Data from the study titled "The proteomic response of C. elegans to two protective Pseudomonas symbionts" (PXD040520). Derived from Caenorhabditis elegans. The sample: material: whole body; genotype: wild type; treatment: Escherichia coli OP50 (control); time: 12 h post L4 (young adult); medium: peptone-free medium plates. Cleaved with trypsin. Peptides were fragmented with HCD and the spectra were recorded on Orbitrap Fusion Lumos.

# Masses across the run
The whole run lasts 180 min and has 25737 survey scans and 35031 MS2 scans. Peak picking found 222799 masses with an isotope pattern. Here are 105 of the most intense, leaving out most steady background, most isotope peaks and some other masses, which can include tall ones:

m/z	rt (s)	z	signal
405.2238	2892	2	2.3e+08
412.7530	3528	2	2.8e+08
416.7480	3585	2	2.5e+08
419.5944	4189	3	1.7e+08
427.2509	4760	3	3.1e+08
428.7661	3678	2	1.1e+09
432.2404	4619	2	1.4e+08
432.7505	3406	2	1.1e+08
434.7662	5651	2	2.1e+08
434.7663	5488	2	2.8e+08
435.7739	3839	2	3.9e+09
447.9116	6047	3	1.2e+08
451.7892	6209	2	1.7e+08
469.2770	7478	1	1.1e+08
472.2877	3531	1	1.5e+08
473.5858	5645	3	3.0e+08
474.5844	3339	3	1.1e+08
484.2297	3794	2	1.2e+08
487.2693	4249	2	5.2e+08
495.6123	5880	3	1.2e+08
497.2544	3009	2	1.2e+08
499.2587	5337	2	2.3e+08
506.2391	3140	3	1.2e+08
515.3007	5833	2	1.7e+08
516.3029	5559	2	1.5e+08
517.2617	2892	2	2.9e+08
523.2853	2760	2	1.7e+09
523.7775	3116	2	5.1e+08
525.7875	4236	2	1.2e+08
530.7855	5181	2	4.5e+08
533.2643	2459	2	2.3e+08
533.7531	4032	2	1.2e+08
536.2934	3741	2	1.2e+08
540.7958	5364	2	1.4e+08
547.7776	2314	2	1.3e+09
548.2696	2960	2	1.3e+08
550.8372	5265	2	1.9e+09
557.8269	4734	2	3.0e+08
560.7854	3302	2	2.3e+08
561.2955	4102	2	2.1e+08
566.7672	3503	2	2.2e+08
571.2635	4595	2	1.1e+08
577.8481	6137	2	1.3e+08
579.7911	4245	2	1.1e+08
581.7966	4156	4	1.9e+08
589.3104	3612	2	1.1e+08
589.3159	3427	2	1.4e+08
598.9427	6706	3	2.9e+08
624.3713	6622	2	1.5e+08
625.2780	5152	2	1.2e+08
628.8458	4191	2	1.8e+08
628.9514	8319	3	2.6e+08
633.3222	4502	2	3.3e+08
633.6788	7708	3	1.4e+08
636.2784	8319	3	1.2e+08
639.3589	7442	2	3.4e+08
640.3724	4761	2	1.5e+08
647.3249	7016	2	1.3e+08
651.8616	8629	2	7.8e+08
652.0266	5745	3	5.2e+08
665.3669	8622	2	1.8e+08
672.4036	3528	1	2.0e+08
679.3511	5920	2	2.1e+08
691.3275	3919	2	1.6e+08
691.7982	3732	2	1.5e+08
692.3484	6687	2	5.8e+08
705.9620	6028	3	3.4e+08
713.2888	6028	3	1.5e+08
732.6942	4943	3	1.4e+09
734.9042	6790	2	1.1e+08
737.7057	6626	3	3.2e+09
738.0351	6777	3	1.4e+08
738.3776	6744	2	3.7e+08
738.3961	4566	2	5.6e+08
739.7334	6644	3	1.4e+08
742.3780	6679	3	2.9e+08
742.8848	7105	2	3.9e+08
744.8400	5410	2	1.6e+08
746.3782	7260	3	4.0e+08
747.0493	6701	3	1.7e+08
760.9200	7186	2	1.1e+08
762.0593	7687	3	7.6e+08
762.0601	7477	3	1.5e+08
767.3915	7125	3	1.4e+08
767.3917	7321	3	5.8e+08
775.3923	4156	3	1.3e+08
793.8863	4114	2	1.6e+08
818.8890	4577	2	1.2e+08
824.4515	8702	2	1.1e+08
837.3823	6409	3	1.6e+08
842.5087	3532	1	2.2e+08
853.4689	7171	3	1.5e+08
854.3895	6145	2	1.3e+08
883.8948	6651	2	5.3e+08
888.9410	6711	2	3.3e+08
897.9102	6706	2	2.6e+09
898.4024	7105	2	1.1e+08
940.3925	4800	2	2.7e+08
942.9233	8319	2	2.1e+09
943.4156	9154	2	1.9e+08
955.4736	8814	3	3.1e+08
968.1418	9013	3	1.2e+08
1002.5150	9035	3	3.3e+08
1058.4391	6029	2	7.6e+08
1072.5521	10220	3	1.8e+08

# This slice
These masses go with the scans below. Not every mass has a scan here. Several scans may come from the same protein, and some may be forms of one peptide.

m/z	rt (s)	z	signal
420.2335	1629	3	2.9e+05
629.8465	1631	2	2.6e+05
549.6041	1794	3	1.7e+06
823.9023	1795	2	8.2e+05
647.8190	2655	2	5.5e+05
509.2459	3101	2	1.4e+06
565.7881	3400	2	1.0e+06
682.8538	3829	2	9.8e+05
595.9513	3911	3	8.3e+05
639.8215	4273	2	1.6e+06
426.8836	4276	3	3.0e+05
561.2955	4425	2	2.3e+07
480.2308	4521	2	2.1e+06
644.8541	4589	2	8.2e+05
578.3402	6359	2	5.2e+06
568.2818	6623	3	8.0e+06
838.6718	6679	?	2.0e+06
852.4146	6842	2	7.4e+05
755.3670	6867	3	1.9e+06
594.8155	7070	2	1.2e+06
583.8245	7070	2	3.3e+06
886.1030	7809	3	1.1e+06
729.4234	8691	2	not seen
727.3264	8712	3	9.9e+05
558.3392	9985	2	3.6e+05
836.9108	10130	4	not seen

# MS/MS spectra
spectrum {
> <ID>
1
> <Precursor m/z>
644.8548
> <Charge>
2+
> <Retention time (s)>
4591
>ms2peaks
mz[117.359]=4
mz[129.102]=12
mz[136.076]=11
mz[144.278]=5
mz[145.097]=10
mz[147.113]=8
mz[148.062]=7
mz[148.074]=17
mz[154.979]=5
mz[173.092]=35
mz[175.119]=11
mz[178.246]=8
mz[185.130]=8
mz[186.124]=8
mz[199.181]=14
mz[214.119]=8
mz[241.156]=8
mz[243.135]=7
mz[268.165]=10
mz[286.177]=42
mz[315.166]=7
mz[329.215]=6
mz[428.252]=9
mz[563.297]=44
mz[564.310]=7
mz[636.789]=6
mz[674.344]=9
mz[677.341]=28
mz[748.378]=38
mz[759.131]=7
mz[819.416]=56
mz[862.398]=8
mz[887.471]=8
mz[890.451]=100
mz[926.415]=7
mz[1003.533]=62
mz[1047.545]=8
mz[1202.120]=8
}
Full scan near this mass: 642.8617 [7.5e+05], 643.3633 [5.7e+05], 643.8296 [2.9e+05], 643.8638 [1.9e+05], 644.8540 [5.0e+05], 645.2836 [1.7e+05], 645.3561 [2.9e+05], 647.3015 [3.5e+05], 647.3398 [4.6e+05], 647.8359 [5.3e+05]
Likeliest peptide: TAIIAAANPAYGR (near certain)
Assignments:
| m/z | ion |
|---|---|
| 136.076 | imm(Y) |
| 145.097 | a2 |
| 173.092 | b2 |
| 175.119 | y1 |
| 185.130 | int AI |
| 214.119 | int AAA |
| 268.165 | b3-H2O |
| 286.177 | b3 |
| 563.297 | y5 |
| 677.341 | y6 |
| 748.378 | y7 |
| 819.416 | y8 |
| 890.451 | y9 |
| 1003.533 | y10 |

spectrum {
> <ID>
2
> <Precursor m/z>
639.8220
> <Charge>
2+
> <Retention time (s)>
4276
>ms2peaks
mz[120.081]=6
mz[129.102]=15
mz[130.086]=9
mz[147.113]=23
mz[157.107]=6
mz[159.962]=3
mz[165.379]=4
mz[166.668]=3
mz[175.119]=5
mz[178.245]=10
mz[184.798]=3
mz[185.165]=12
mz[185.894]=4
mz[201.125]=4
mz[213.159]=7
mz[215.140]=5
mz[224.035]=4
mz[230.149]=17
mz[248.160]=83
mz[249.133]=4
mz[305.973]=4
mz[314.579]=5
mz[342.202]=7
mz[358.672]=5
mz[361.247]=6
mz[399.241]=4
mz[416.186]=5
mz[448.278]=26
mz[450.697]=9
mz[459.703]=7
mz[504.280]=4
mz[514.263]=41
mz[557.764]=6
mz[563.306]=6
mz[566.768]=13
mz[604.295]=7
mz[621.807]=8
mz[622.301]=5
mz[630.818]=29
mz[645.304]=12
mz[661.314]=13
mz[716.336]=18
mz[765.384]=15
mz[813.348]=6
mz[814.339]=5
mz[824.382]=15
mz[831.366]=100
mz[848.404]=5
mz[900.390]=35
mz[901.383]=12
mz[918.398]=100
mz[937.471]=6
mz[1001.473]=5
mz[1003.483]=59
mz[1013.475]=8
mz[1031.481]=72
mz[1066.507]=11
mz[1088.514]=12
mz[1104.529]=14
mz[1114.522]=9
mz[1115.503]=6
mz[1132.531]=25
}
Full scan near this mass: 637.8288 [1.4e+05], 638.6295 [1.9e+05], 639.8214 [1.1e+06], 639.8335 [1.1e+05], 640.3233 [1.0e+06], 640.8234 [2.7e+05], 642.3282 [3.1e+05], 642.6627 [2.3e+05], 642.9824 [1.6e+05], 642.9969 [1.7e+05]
Likeliest peptide: RLEDMADSITK (near certain)
Assignments:
| m/z | ion |
|---|---|
| 129.102 | y1-H2O |
| 130.086 | y1-NH3 |
| 147.113 | y1 |
| 201.125 | int SI |
| 215.140 | int IT |
| 230.149 | y2-H2O |
| 248.160 | y2 |
| 358.672 | b6++ |
| 361.247 | y3 |
| 416.186 | b7++ |
| 448.278 | y4 |
| 450.697 | b8-H2O++ |
| 459.703 | b8++ |
| 514.263 | b4 |
| 557.764 | b10-H2O++ |
| 563.306 | y5 |
| 566.768 | b10++ |
| 630.818 | precursor-H2O++ |
| 645.304 | b5 |
| 716.336 | b6 |
| 765.384 | y7 |
| 813.348 | b7-H2O |
| 814.339 | b7-NH3 |
| 831.366 | b7 |
| 900.390 | b8-H2O |
| 918.398 | b8 |
| 1003.483 | a9 |
| 1013.475 | b9-H2O |
| 1031.481 | b9 |
| 1104.529 | y10-H2O |
| 1114.522 | b10-H2O |
| 1115.503 | b10-NH3 |
| 1132.531 | b10 |

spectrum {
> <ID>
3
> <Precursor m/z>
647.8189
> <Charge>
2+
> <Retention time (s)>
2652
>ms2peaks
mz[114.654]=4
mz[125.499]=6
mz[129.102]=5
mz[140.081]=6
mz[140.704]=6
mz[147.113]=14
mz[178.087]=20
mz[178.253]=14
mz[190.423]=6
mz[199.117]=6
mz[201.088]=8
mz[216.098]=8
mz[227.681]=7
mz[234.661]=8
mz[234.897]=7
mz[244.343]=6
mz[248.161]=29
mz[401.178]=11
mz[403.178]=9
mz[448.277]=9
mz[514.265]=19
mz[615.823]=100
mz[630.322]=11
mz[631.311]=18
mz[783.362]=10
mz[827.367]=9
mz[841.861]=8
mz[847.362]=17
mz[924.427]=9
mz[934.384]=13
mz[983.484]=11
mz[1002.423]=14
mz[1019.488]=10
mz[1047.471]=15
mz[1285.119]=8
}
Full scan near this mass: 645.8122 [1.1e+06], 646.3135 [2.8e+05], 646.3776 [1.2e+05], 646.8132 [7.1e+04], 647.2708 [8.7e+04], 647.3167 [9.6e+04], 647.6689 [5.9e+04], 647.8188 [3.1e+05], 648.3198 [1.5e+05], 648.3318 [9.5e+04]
Relative to scan 2, the neutral mass is about 15.99 Da heavier. Recurring here: that scan's b4, y1, y2 and y4. Shifted by that mass: that scan's b7 to 847.362, b8 to 934.384, b9 to 1047.471.
Likeliest peptide: RLEDM(ox)ADSITK (near certain)
Assignments:
| m/z | ion |
|---|---|
| 129.102 | y1-H2O |
| 147.113 | y1 |
| 248.161 | y2 |
| 448.277 | y4 |
| 514.265 | b4 |
| 615.823 | precursor-CH4SO++ |
| 783.362 | b7-CH4SO |
| 847.362 | b7 |
| 934.384 | b8 |
| 983.484 | b9-CH4SO |
| 1019.488 | a9 |
| 1047.471 | b9 |

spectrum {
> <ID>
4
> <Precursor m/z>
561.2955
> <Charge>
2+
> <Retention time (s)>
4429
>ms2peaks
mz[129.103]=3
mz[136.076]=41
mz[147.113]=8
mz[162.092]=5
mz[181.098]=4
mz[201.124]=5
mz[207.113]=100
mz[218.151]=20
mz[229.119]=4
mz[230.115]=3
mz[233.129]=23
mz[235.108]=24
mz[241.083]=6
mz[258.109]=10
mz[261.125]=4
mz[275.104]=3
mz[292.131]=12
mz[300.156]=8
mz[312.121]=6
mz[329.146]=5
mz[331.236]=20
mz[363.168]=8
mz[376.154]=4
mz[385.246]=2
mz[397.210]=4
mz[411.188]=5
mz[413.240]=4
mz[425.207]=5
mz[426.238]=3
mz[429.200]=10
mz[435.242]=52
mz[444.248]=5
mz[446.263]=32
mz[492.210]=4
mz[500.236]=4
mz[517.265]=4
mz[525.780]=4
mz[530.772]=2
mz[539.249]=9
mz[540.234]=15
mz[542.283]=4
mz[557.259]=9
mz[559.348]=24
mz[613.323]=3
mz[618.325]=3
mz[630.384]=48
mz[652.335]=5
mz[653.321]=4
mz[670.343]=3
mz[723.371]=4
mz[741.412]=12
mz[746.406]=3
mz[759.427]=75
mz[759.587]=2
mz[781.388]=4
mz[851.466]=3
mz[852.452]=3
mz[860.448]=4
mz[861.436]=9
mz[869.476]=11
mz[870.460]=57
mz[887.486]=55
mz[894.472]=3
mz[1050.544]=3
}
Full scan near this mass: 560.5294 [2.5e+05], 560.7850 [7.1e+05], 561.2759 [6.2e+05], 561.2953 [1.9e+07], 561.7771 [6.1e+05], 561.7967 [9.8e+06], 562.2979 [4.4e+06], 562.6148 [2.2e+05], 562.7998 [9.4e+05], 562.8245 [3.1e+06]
Likeliest peptide: AYQEALDIAK (near certain)
Assignments:
| m/z | ion |
|---|---|
| 129.103 | y1-H2O |
| 136.076 | imm(Y) |
| 147.113 | y1 |
| 201.124 | y2-NH3 |
| 207.113 | a2 |
| 218.151 | y2 |
| 229.119 | int LD |
| 230.115 | int QE-CO |
| 235.108 | b2 |
| 258.109 | int QE |
| 292.131 | int YQ |
| 300.156 | int ALD |
| 329.146 | int QEA |
| 331.236 | y3 |
| 363.168 | b3 |
| 413.240 | int ALDI |
| 429.200 | int EALD |
| 435.242 | y8-H2O++ |
| 444.248 | y8++ |
| 446.263 | y4 |
| 492.210 | b4 |
| 517.265 | y9-NH3++ |
| 525.780 | y9++ |
| 559.348 | y5 |
| 630.384 | y6 |
| 741.412 | y7-H2O |
| 759.427 | y7 |
| 869.476 | y8-H2O |
| 870.460 | y8-NH3 |
| 887.486 | y8 |
| 1050.544 | y9 |

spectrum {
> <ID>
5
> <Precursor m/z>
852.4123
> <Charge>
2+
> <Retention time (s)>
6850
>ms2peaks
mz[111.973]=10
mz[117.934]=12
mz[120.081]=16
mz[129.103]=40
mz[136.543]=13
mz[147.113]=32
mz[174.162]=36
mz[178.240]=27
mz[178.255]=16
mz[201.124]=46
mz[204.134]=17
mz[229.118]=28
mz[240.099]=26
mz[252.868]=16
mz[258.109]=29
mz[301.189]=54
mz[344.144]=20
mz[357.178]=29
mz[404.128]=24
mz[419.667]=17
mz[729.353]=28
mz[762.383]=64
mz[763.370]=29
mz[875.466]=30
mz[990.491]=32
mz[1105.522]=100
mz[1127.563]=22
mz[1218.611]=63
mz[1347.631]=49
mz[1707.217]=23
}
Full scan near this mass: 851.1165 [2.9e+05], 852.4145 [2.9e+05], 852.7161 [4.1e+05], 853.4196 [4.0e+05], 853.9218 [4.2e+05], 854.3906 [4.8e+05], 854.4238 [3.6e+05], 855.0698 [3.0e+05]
Likeliest peptide: VEQELN(deam)DIC(cam)QDVLK (near certain)
Assignments:
| m/z | ion |
|---|---|
| 129.103 | y1-H2O |
| 147.113 | y1 |
| 201.124 | a2 |
| 229.118 | b2 |
| 240.099 | int EQ-H2O |
| 258.109 | int EQ |
| 344.144 | int LN(deam)D |
| 357.178 | b3 |
| 729.353 | y12-H2O++ |
| 762.383 | y6 |
| 875.466 | y7 |
| 990.491 | y8 |
| 1105.522 | y9 |
| 1218.611 | y10 |

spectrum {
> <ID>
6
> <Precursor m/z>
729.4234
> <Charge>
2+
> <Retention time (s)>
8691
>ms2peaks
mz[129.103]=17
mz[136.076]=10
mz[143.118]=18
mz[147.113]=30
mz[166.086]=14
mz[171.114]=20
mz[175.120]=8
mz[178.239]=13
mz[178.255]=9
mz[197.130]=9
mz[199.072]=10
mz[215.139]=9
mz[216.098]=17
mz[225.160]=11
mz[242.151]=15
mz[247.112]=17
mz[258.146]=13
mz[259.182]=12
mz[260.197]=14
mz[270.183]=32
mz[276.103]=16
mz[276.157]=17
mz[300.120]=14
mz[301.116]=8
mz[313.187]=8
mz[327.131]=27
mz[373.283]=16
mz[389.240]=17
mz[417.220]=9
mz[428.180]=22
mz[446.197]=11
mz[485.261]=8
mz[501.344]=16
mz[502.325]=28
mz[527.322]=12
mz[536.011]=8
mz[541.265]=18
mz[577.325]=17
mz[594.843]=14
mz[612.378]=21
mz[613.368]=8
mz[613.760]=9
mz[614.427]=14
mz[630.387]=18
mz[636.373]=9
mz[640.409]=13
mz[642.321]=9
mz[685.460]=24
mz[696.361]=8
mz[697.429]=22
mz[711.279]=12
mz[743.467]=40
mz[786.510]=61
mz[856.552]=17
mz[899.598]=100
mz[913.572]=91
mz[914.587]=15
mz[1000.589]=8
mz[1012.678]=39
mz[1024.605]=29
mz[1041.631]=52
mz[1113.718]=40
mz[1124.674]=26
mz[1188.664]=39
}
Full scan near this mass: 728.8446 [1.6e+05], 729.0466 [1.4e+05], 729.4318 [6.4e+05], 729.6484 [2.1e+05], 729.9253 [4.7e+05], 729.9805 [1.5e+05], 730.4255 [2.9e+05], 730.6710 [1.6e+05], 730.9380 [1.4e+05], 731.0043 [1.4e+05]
Likeliest peptide: GLVM(ox)QGLLQLLEK (near certain)
Assignments:
| m/z | ion |
|---|---|
| 129.103 | y1-H2O |
| 143.118 | a2 |
| 147.113 | y1 |
| 171.114 | b2 |
| 258.146 | y2-H2O |
| 270.183 | b3 |
| 276.157 | y2 |
| 389.240 | y3 |
| 417.220 | b4 |
| 502.325 | y4 |
| 594.843 | y10++ |
| 612.378 | y5-H2O |
| 630.387 | y5 |
| 697.429 | precursor-CH4SO++ |
| 743.467 | y6 |
| 856.552 | y7 |
| 913.572 | y8 |
| 1024.605 | y9-NH3 |
| 1041.631 | y9 |
| 1124.674 | y10-CH4SO |
| 1188.664 | y10 |

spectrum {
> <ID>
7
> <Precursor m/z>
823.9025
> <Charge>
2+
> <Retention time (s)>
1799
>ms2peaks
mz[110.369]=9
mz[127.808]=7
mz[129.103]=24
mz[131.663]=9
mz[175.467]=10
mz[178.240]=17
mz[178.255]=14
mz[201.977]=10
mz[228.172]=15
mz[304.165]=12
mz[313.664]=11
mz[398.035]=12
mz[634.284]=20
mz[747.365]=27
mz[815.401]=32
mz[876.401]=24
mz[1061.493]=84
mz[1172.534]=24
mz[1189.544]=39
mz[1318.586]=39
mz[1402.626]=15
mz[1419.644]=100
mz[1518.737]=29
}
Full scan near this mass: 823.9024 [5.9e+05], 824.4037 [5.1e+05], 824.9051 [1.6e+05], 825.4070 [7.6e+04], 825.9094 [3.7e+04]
Likeliest peptide: KVTEQGQELSNEER (near certain)
Assignments:
| m/z | ion |
|---|---|
| 228.172 | b2 |
| 304.165 | y2 |
| 634.284 | y5 |
| 747.365 | y6 |
| 815.401 | precursor-NH3++ |
| 876.401 | y7 |
| 1061.493 | y9 |
| 1172.534 | y10-NH3 |
| 1189.544 | y10 |
| 1318.586 | y11 |
| 1402.626 | y12-NH3 |
| 1419.644 | y12 |

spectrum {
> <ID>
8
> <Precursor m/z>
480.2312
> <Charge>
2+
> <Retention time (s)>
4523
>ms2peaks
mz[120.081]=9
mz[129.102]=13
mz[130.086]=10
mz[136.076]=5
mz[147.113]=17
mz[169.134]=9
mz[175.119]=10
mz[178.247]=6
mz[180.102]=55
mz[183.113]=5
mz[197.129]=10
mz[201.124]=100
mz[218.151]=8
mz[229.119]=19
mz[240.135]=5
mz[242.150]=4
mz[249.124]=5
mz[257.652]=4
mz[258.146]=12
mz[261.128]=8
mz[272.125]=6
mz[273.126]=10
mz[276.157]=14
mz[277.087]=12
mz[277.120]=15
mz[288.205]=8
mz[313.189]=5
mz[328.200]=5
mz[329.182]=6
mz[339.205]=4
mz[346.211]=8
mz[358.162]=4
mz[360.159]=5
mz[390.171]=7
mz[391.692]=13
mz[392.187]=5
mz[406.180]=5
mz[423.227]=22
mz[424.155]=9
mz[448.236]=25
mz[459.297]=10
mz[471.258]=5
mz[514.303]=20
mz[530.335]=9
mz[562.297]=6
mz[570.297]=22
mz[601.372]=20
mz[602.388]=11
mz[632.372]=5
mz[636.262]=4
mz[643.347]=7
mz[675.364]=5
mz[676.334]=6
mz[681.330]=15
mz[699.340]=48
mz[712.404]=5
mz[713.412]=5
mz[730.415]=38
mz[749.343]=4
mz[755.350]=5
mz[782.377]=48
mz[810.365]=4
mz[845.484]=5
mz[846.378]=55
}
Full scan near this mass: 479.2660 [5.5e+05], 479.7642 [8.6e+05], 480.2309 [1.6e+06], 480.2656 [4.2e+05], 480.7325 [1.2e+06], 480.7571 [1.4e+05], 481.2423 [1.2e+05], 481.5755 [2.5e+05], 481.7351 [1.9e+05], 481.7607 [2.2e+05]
Likeliest peptide: IM(ox)EFFEK (near certain)
Assignments:
| m/z | ion |
|---|---|
| 120.081 | imm(F) |
| 129.102 | y1-H2O |
| 130.086 | y1-NH3 |
| 147.113 | y1 |
| 197.129 | b2-CH4SO |
| 258.146 | y2-H2O |
| 261.128 | b2 |
| 276.157 | y2 |
| 390.171 | b3 |
| 423.227 | y3 |
| 424.155 | int M(ox)EF |
| 448.236 | precursor-CH4SO++ |
| 570.297 | y4 |
| 681.330 | y5-H2O |
| 699.340 | y5 |
| 782.377 | y6-CH4SO |
| 846.378 | y6 |

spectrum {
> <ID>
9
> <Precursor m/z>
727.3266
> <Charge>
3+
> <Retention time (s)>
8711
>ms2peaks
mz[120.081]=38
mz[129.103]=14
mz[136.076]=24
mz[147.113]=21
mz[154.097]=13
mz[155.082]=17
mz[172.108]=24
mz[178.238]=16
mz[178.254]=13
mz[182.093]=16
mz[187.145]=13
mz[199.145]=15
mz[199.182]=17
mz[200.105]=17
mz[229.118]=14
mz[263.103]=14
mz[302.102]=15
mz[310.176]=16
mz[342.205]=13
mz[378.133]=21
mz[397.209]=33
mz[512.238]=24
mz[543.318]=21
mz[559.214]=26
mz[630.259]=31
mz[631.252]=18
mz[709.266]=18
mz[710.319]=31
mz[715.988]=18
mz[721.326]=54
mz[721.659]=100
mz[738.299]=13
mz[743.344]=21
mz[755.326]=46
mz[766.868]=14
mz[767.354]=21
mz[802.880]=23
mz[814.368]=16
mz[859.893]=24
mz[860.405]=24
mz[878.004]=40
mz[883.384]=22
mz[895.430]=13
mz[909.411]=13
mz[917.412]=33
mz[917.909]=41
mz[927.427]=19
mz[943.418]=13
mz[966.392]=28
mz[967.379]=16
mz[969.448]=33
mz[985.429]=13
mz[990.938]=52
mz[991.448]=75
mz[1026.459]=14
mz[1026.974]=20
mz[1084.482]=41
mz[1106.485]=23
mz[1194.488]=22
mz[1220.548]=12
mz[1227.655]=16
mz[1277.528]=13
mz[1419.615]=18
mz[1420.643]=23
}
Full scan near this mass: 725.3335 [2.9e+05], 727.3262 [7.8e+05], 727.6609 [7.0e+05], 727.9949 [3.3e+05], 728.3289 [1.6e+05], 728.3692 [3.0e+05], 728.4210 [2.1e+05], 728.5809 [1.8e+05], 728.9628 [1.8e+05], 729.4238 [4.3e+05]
Likeliest peptide: QAFDDAIAELDTLNEDSYK with a sodium ion in place of a proton (+21.982 Da) (unlocalised) (very likely)
Assignments:
| m/z | ion |
|---|---|
| 120.081 | imm(F) |
| 129.103 | y1-H2O |
| 136.076 | imm(Y) |
| 147.113 | y1 |
| 172.108 | a2 |
| 182.093 | b2-H2O |
| 200.105 | b2 |
| 229.118 | int LD |
| 263.103 | int FD |
| 302.102 | int DDA |
| 310.176 | y2 |
| 378.133 | int FDD |
| 397.209 | y3 |
| 512.238 | y4 |
| 559.214 | b5-H2O |
| 630.259 | b6-H2O |
| 710.319 | y12++ |
| 721.326 | precursor-H2O+++ |
| 721.659 | precursor-NH3+++ |
| 738.299 | y6-NH3 |
| 743.344 | b7-H2O |
| 755.326 | y6 |
| 766.868 | y13++ |
| 814.368 | b8-H2O |
| 859.893 | y15++ |
| 917.412 | y16++ |
| 917.909 | y16++ isotope |
| 966.392 | b9-NH3 |
| 969.448 | y8 |
| 990.938 | y17++ |
| 991.448 | y17++ isotope |
| 1026.459 | y18++ |
| 1084.482 | y9 |
| 1194.488 | b11-NH3 |
| 1419.615 | y12 |

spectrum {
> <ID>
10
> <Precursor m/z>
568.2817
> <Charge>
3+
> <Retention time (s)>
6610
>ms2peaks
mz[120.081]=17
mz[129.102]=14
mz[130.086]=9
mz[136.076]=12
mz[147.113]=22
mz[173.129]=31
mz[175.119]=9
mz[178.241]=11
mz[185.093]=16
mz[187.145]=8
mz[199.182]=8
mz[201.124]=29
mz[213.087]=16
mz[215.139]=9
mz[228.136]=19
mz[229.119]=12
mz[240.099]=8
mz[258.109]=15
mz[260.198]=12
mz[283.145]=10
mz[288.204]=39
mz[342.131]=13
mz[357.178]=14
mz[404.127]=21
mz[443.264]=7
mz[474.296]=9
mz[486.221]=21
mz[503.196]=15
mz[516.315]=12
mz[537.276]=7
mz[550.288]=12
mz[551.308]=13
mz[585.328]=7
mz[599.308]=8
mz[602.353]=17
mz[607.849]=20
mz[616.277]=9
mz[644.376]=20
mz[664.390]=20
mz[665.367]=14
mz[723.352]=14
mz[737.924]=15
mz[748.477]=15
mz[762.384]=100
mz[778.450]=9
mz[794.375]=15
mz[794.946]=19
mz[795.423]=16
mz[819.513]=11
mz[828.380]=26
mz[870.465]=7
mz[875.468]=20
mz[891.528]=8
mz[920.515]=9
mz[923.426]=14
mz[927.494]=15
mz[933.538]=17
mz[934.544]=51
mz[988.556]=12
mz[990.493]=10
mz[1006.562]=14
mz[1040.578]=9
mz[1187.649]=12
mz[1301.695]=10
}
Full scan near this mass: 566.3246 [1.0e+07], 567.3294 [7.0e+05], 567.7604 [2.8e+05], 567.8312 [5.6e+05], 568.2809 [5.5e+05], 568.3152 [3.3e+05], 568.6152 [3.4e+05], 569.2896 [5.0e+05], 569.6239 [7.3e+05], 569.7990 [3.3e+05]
Relative to scan 5, the neutral mass is about 0.99 Da lighter. The peaks in common include that scan's b2, b3, y1, y6, y7 and y8.
Likeliest peptide: VEQELNDIC(cam)QDVLK (near certain)
Assignments:
| m/z | ion |
|---|---|
| 129.102 | y1-H2O |
| 130.086 | y1-NH3 |
| 147.113 | y1 |
| 201.124 | a2 |
| 229.119 | b2 |
| 260.198 | y2 |
| 357.178 | b3 |
| 404.127 | int C(cam)QD |
| 474.296 | y4 |
| 486.221 | b4 |
| 503.196 | int NDIC(cam) |
| 585.328 | y5-NH3 |
| 599.308 | b5 |
| 602.353 | y5 |
| 762.384 | y6 |
| 828.380 | b7 |
| 875.468 | y7 |
| 990.493 | y8 |

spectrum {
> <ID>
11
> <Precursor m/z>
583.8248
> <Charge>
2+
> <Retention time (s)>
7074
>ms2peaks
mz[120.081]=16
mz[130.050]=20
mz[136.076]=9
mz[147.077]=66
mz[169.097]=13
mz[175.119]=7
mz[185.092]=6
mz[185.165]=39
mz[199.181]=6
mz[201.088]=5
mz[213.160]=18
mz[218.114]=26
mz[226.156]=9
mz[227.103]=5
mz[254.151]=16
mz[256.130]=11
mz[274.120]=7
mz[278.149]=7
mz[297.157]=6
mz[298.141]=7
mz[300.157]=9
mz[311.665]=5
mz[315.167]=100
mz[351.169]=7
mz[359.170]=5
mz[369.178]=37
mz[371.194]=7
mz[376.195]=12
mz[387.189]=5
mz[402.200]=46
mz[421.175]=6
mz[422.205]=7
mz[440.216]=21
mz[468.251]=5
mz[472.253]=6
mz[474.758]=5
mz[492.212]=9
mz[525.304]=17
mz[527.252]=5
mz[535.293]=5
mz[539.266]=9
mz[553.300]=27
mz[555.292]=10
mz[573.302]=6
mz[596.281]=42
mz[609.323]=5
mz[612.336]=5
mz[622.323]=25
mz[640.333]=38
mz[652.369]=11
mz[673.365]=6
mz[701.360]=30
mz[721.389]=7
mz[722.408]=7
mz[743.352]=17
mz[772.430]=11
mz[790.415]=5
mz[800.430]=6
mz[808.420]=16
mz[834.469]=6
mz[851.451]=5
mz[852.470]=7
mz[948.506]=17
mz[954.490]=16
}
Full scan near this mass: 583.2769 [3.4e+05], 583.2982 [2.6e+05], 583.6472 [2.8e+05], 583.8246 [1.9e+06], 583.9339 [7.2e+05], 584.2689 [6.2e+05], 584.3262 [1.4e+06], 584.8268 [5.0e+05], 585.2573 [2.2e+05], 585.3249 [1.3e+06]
Likeliest peptide: VLPGVDALSPAQ (near certain)
Assignments:
| m/z | ion |
|---|---|
| 130.050 | y1-NH3 |
| 147.077 | y1 |
| 169.097 | int PA |
| 185.092 | int SP |
| 185.165 | a2 |
| 201.088 | y2-NH3 |
| 213.160 | b2 |
| 218.114 | y2 |
| 254.151 | int PGV |
| 256.130 | int SPA |
| 297.157 | y3-H2O |
| 298.141 | y3-NH3 |
| 300.157 | int DAL |
| 315.167 | y3 |
| 369.178 | int PGVD |
| 387.189 | int DALS |
| 402.200 | y4 |
| 440.216 | int PGVDA |
| 553.300 | int PGVDAL |
| 652.369 | b7 |
| 834.469 | b9-H2O |
| 954.490 | y10 |

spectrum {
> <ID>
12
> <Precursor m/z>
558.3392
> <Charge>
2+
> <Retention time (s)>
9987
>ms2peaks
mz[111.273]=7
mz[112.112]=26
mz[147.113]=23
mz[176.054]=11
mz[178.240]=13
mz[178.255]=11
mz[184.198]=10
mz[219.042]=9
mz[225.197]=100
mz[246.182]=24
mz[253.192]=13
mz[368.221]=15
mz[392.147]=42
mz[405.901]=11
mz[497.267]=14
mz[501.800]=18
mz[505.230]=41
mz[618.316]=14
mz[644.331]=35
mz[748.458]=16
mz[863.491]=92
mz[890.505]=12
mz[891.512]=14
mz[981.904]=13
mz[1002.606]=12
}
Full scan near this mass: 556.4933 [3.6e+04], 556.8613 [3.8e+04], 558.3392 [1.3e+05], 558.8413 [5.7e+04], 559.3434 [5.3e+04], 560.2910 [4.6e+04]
Likeliest peptide: unknown

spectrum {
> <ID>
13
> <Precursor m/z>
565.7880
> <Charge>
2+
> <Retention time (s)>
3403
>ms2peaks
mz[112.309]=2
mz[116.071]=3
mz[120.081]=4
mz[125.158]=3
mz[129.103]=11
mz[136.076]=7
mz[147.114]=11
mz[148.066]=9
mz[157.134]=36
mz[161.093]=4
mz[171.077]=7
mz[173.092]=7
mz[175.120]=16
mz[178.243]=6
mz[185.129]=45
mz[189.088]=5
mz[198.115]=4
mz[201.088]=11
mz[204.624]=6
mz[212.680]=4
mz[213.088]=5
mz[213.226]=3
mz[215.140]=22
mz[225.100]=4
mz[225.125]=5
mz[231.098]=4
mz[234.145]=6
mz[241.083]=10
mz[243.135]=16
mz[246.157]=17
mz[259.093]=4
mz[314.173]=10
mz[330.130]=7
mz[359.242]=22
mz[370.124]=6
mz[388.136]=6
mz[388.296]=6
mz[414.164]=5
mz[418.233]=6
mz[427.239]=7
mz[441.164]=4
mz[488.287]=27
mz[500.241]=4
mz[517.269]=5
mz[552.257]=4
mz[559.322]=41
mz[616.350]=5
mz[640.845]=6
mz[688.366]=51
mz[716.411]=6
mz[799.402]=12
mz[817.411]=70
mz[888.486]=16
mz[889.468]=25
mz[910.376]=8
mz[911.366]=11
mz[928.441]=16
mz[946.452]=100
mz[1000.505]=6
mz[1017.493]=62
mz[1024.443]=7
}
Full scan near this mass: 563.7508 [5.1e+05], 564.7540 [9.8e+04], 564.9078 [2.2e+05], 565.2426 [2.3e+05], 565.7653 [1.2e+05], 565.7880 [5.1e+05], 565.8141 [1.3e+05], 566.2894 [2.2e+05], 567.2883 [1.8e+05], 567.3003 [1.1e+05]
Likeliest peptide: LAEEEAELAR (near certain)
Assignments:
| m/z | ion |
|---|---|
| 157.134 | a2 |
| 173.092 | int AE-CO |
| 175.120 | y1 |
| 185.129 | b2 |
| 201.088 | int AE |
| 215.140 | int EL-CO |
| 225.125 | int EL-H2O |
| 231.098 | int EE-CO |
| 241.083 | int EE-H2O |
| 243.135 | int EL |
| 246.157 | y2 |
| 259.093 | int EE |
| 314.173 | b3 |
| 330.130 | int AEE |
| 359.242 | y3 |
| 370.124 | int EEE-H2O |
| 388.136 | int EEE |
| 488.287 | y4 |
| 500.241 | y9-H2O++ |
| 559.322 | y5 |
| 688.366 | y6 |
| 799.402 | y7-H2O |
| 817.411 | y7 |
| 928.441 | y8-H2O |
| 946.452 | y8 |
| 1017.493 | y9 |

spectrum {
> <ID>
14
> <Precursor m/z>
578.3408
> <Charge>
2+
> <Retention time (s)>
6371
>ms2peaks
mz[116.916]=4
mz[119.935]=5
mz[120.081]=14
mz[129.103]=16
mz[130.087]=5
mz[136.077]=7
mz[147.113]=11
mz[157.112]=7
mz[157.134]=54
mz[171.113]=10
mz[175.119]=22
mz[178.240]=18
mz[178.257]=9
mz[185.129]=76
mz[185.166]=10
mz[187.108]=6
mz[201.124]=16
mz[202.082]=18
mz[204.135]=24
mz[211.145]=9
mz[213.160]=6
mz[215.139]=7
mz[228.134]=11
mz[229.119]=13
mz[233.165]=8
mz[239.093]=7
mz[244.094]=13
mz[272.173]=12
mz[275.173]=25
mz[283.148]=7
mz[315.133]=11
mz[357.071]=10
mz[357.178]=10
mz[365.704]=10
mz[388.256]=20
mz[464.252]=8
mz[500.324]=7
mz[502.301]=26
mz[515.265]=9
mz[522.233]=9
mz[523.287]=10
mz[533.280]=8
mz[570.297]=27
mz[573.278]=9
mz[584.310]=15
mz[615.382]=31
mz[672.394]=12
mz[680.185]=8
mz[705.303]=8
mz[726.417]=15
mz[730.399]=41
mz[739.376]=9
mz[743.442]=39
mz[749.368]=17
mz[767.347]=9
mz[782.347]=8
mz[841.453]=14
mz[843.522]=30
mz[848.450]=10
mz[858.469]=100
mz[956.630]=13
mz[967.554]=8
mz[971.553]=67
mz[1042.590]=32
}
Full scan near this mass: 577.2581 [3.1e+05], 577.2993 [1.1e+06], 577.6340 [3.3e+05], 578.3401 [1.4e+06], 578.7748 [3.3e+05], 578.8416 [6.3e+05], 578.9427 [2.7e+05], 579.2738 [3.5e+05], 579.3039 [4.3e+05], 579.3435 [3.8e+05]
Likeliest peptide: LAIDQLNLAGK (near certain)
Assignments:
| m/z | ion |
|---|---|
| 129.103 | y1-H2O |
| 130.087 | y1-NH3 |
| 147.113 | y1 |
| 157.134 | a2 |
| 185.129 | b2 |
| 187.108 | y2-NH3 |
| 201.124 | int ID-CO |
| 204.135 | y2 |
| 228.134 | int LN |
| 229.119 | int ID |
| 244.094 | int DQ |
| 275.173 | y3 |
| 357.178 | int IDQ |
| 388.256 | y4 |
| 502.301 | y5 |
| 523.287 | b5-H2O |
| 615.382 | y6 |
| 726.417 | y7-NH3 |
| 743.442 | y7 |
| 858.469 | y8 |
| 971.553 | y9 |
| 1042.590 | y10 |

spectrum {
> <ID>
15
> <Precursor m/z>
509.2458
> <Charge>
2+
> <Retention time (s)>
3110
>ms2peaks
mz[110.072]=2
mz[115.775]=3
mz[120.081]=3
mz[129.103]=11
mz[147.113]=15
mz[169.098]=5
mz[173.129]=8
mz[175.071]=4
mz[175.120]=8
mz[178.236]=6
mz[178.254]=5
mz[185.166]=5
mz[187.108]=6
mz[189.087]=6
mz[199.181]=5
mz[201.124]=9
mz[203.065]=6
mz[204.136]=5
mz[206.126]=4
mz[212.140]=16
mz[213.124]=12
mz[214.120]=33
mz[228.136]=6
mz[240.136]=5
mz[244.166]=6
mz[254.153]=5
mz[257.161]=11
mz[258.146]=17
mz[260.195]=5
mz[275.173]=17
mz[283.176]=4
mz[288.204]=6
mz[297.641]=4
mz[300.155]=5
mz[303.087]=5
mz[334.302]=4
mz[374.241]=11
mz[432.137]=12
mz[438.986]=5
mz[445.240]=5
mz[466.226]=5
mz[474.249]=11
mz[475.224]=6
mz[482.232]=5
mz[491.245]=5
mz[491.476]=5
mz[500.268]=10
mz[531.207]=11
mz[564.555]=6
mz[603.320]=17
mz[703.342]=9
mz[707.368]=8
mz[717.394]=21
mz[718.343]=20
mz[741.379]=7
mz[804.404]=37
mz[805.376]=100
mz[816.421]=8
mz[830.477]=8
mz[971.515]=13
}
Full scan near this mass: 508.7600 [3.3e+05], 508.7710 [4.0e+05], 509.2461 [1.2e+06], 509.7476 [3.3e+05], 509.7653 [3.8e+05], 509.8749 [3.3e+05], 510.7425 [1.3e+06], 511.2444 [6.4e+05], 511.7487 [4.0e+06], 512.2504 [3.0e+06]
Likeliest peptide: (ac)-GISDNDVQK (near certain)
Assignments:
| m/z | ion |
|---|---|
| 129.103 | y1-H2O |
| 147.113 | y1 |
| 213.124 | b2 |
| 257.161 | y2-H2O |
| 258.146 | y2-NH3 |
| 275.173 | y2 |
| 300.155 | b3 |
| 374.241 | y3 |
| 432.137 | int SDND |
| 603.320 | y5 |
| 718.343 | y6 |
| 805.376 | y7 |

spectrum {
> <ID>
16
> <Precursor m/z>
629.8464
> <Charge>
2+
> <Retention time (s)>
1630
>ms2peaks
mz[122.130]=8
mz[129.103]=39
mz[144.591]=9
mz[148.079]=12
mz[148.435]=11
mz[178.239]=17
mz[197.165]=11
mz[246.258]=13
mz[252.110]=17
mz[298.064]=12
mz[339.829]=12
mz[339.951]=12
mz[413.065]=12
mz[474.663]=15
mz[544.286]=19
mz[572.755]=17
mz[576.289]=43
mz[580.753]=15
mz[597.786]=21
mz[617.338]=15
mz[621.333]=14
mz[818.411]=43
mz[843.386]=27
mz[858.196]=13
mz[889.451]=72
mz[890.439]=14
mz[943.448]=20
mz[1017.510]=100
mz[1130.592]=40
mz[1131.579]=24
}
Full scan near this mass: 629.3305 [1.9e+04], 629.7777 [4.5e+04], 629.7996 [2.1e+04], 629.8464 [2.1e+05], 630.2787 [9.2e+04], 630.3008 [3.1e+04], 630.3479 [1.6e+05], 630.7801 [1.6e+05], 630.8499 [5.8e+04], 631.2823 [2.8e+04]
Likeliest peptide: KIQASNSLNAGR (very likely)
Assignments:
| m/z | ion |
|---|---|
| 617.338 | y6 |
| 621.333 | precursor-NH3++ |
| 818.411 | y8 |
| 889.451 | y9 |
| 1017.510 | y10 |
| 1130.592 | y11 |

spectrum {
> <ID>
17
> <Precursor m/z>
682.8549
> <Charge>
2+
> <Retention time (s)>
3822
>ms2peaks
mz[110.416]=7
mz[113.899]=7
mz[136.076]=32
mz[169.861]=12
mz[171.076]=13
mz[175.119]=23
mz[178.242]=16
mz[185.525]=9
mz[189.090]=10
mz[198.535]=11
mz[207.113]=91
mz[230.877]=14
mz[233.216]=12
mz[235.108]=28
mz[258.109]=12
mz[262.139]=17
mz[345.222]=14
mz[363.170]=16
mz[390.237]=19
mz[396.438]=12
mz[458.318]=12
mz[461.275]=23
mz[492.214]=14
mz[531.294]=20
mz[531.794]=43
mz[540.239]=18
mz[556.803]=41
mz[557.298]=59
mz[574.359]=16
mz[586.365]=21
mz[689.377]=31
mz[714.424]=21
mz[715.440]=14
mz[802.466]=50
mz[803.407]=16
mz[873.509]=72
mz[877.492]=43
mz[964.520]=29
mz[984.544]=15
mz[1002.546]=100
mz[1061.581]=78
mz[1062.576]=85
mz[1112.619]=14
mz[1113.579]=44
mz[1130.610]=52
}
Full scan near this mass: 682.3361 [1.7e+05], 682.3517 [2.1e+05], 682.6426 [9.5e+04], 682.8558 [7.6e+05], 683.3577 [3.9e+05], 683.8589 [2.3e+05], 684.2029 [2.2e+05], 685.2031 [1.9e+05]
Compared with scan 4, the neutral mass is about 243.12 Da heavier. Shared peaks include scan 4's b2, b3 and b4. Shifted by that mass: that scan's y1 to 390.237 (y3 here), y2 to 461.275 (y4 here), y3 to 574.359 (y5 here), y4 to 689.377 (y6 here), y5 to 802.466 (y7 here).
Likeliest peptide: AYQEALDIAKDK (near certain)
Assignments:
| m/z | ion |
|---|---|
| 136.076 | imm(Y) |
| 207.113 | a2 |
| 235.108 | b2 |
| 258.109 | int QE |
| 262.139 | y2 |
| 363.170 | b3 |
| 390.237 | y3 |
| 461.275 | y4 |
| 492.214 | b4 |
| 556.803 | y10-H2O++ |
| 557.298 | y10-NH3++ |
| 574.359 | y5 |
| 689.377 | y6 |
| 802.466 | y7 |
| 873.509 | y8 |
| 984.544 | y9-H2O |
| 1002.546 | y9 |
| 1113.579 | y10-NH3 |
| 1130.610 | y10 |

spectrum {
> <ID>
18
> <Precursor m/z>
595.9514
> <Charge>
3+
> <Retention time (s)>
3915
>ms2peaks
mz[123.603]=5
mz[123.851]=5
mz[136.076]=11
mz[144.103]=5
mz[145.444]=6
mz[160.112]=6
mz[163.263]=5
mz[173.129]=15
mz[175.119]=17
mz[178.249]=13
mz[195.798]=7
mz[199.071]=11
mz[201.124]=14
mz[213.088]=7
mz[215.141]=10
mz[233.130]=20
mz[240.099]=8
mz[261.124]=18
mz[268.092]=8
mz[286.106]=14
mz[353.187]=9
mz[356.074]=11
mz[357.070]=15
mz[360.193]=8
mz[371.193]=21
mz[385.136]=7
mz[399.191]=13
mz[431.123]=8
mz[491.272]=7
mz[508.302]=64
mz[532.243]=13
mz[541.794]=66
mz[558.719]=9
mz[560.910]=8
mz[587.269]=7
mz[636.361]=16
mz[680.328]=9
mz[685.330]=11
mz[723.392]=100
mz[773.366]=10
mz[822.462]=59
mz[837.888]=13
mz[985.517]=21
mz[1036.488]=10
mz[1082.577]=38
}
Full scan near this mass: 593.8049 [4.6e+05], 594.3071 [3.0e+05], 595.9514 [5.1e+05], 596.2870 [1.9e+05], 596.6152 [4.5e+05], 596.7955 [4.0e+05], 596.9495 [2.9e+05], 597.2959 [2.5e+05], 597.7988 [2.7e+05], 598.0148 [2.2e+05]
Likeliest peptide: ESSIDGDPYVSQPHVR (near certain)
Assignments:
| m/z | ion |
|---|---|
| 136.076 | imm(Y) |
| 173.129 | int SI-CO |
| 175.119 | y1 |
| 199.071 | b2-H2O |
| 201.124 | int SI |
| 213.088 | int DP |
| 233.130 | int PY-CO |
| 261.124 | int PY |
| 286.106 | b3-H2O |
| 360.193 | int PYV |
| 385.136 | int DGDP |
| 399.191 | b4-H2O |
| 491.272 | y4-NH3 |
| 508.302 | y4 |
| 541.794 | y9++ |
| 636.361 | y5 |
| 685.330 | y12++ |
| 723.392 | y6 |
| 822.462 | y7 |
| 985.517 | y8 |
| 1082.577 | y9 |

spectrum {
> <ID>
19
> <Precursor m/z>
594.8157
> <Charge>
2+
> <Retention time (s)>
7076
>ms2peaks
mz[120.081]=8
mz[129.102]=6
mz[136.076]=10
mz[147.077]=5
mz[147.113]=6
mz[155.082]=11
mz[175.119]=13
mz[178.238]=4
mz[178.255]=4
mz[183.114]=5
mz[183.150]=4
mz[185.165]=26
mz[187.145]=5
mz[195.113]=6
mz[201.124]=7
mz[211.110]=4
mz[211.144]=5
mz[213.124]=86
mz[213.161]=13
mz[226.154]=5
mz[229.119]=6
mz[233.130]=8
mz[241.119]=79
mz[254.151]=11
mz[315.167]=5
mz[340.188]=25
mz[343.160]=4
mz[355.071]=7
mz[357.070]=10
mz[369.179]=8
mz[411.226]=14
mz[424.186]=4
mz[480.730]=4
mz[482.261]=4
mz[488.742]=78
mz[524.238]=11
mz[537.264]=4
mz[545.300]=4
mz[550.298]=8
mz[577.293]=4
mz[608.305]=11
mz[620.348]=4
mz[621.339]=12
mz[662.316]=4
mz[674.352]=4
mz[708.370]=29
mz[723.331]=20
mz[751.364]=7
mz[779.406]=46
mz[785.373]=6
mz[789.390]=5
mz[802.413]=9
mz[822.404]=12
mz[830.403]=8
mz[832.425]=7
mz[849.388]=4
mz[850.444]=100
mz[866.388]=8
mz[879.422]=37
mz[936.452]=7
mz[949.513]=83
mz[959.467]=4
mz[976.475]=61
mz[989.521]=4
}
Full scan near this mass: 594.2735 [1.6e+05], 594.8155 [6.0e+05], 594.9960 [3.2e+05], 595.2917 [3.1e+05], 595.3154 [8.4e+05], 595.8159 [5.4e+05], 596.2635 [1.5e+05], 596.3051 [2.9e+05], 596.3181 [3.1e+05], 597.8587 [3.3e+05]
Likeliest peptide: no confident match

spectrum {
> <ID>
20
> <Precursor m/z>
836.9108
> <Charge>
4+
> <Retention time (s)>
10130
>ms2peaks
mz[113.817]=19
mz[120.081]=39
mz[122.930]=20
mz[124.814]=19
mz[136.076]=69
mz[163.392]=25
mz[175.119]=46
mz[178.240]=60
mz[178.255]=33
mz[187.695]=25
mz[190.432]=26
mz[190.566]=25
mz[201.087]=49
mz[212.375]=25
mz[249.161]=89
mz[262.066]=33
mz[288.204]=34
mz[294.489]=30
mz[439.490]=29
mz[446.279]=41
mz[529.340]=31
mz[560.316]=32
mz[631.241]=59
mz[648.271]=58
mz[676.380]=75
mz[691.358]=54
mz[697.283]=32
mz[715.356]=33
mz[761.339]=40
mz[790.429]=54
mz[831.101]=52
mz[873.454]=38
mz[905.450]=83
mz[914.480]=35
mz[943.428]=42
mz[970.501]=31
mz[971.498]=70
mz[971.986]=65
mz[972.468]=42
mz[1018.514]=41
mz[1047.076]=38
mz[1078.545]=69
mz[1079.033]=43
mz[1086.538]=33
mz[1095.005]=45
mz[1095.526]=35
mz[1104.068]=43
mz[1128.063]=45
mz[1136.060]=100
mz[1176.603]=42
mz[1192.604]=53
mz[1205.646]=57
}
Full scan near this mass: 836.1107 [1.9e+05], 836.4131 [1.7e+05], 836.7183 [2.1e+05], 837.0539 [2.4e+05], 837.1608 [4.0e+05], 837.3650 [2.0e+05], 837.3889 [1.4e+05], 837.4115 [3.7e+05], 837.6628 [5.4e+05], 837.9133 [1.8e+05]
Likeliest peptide: QAFDDAIAELDTLNEDSYKDSTLIM(ox)QLLR (very likely)
Assignments:
| m/z | ion |
|---|---|
| 120.081 | imm(F) |
| 136.076 | imm(Y) |
| 175.119 | y1 |
| 201.087 | int AE |
| 288.204 | y2 |
| 529.340 | y4 |
| 631.241 | b6-NH3 |
| 648.271 | b6 |
| 676.380 | y5 |
| 761.339 | b7 |
| 905.450 | y15-H2O++ |
| 943.428 | b9-H2O |
| 971.498 | y16++ |
| 1078.545 | y18++ |
| 1104.068 | y19-CH4SO++ |
| 1136.060 | y19++ |
| 1192.604 | y20++ |
| 1205.646 | y10 |

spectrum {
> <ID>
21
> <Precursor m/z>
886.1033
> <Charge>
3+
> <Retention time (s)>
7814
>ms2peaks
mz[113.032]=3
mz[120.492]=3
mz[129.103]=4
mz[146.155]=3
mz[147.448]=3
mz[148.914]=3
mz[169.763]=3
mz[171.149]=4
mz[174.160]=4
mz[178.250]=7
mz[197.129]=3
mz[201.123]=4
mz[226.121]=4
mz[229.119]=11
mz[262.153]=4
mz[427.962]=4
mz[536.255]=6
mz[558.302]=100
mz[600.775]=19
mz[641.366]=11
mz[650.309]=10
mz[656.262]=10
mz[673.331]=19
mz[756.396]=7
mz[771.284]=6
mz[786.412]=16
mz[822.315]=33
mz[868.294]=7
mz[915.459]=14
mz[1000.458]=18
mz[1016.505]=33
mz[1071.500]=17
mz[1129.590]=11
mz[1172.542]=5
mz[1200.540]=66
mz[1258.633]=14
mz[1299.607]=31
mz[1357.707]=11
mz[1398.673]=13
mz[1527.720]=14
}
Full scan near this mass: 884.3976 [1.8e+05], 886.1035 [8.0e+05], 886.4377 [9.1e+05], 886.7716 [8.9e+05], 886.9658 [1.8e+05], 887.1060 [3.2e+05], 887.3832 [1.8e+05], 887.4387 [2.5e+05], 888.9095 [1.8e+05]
Likeliest peptide: REEIIDEDAEVVELTELDPQASR (near certain)
Assignments:
| m/z | ion |
|---|---|
| 201.123 | int ID-CO |
| 226.121 | int PQ |
| 229.119 | int ID |
| 262.153 | y2 |
| 536.255 | b9++ |
| 558.302 | y5 |
| 600.775 | b10++ |
| 641.366 | b5 |
| 650.309 | b11++ |
| 673.331 | y6 |
| 756.396 | b6 |
| 786.412 | y7 |
| 915.459 | y8 |
| 1000.458 | b8 |
| 1016.505 | y9 |
| 1071.500 | b9 |
| 1129.590 | y10 |
| 1172.542 | a10 |
| 1200.540 | b10 |
| 1258.633 | y11 |
| 1299.607 | b11 |
| 1357.707 | y12 |
| 1398.673 | b12 |
| 1527.720 | b13 |

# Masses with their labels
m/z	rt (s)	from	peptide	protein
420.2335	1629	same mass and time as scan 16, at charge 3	KIQASNSLNAGR	vha-8
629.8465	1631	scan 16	KIQASNSLNAGR	vha-8
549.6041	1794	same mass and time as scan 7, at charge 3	KVTEQGQELSNEER	par-5
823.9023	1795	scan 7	KVTEQGQELSNEER	par-5
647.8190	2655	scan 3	RLEDM(ox)ADSITK	tmed-10
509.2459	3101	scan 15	(ac)-GISDNDVQK	vha-8
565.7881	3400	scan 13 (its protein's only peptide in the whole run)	LAEEEAELAR	ajm-1 (rests on one peptide)
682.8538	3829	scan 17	AYQEALDIAKDK	par-5
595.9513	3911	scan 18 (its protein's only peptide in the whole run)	ESSIDGDPYVSQPHVR	lem-2 (rests on one peptide)
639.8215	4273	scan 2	RLEDMADSITK	tmed-10
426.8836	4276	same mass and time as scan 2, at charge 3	RLEDMADSITK	tmed-10
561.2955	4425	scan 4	AYQEALDIAK	par-5
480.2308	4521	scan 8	IM(ox)EFFEK	vha-8
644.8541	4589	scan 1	TAIIAAANPAYGR	mcm-7
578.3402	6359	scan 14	LAIDQLNLAGK	pgk-1
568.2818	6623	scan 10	VEQELNDIC(cam)QDVLK	par-5
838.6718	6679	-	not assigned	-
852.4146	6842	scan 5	VEQELN(deam)DIC(cam)QDVLK	par-5
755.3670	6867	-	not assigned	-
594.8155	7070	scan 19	not assigned	-
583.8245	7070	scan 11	VLPGVDALSPAQ	pgk-1
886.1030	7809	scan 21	REEIIDEDAEVVELTELDPQASR	dnj-12
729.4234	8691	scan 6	GLVM(ox)QGLLQLLEK	vha-8
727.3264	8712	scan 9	QAFDDAIAELDTLNEDSYK + a sodium ion in place of a proton (+21.982 Da) (site open)	par-5 (or a close relative)
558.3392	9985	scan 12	not assigned	-
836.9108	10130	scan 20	QAFDDAIAELDTLNEDSYKDSTLIM(ox)QLLR	par-5 (or a close relative)

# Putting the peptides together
- Scans 4, 5, 7, 9, 10, 17 and 20: 6 peptides of 14-3-3-like protein 1 (par-5, P41932). These scans cover residues 30-43, 88-101, 149-160 and 195-223 of its 248 residues. 2 of the peptides could also come from a close relative.
- Scans 6, 8, 15 and 16: 4 peptides of V-type proton ATPase subunit E (vha-8, Q95X44). These scans cover residues 2-10, 53-59, 69-80 and 118-130 of its 226 residues.
- Scans 11 and 14: 2 peptides of Probable phosphoglycerate kinase (pgk-1, P91427). These scans cover residues 7-17 and 406-417 of its 417 residues.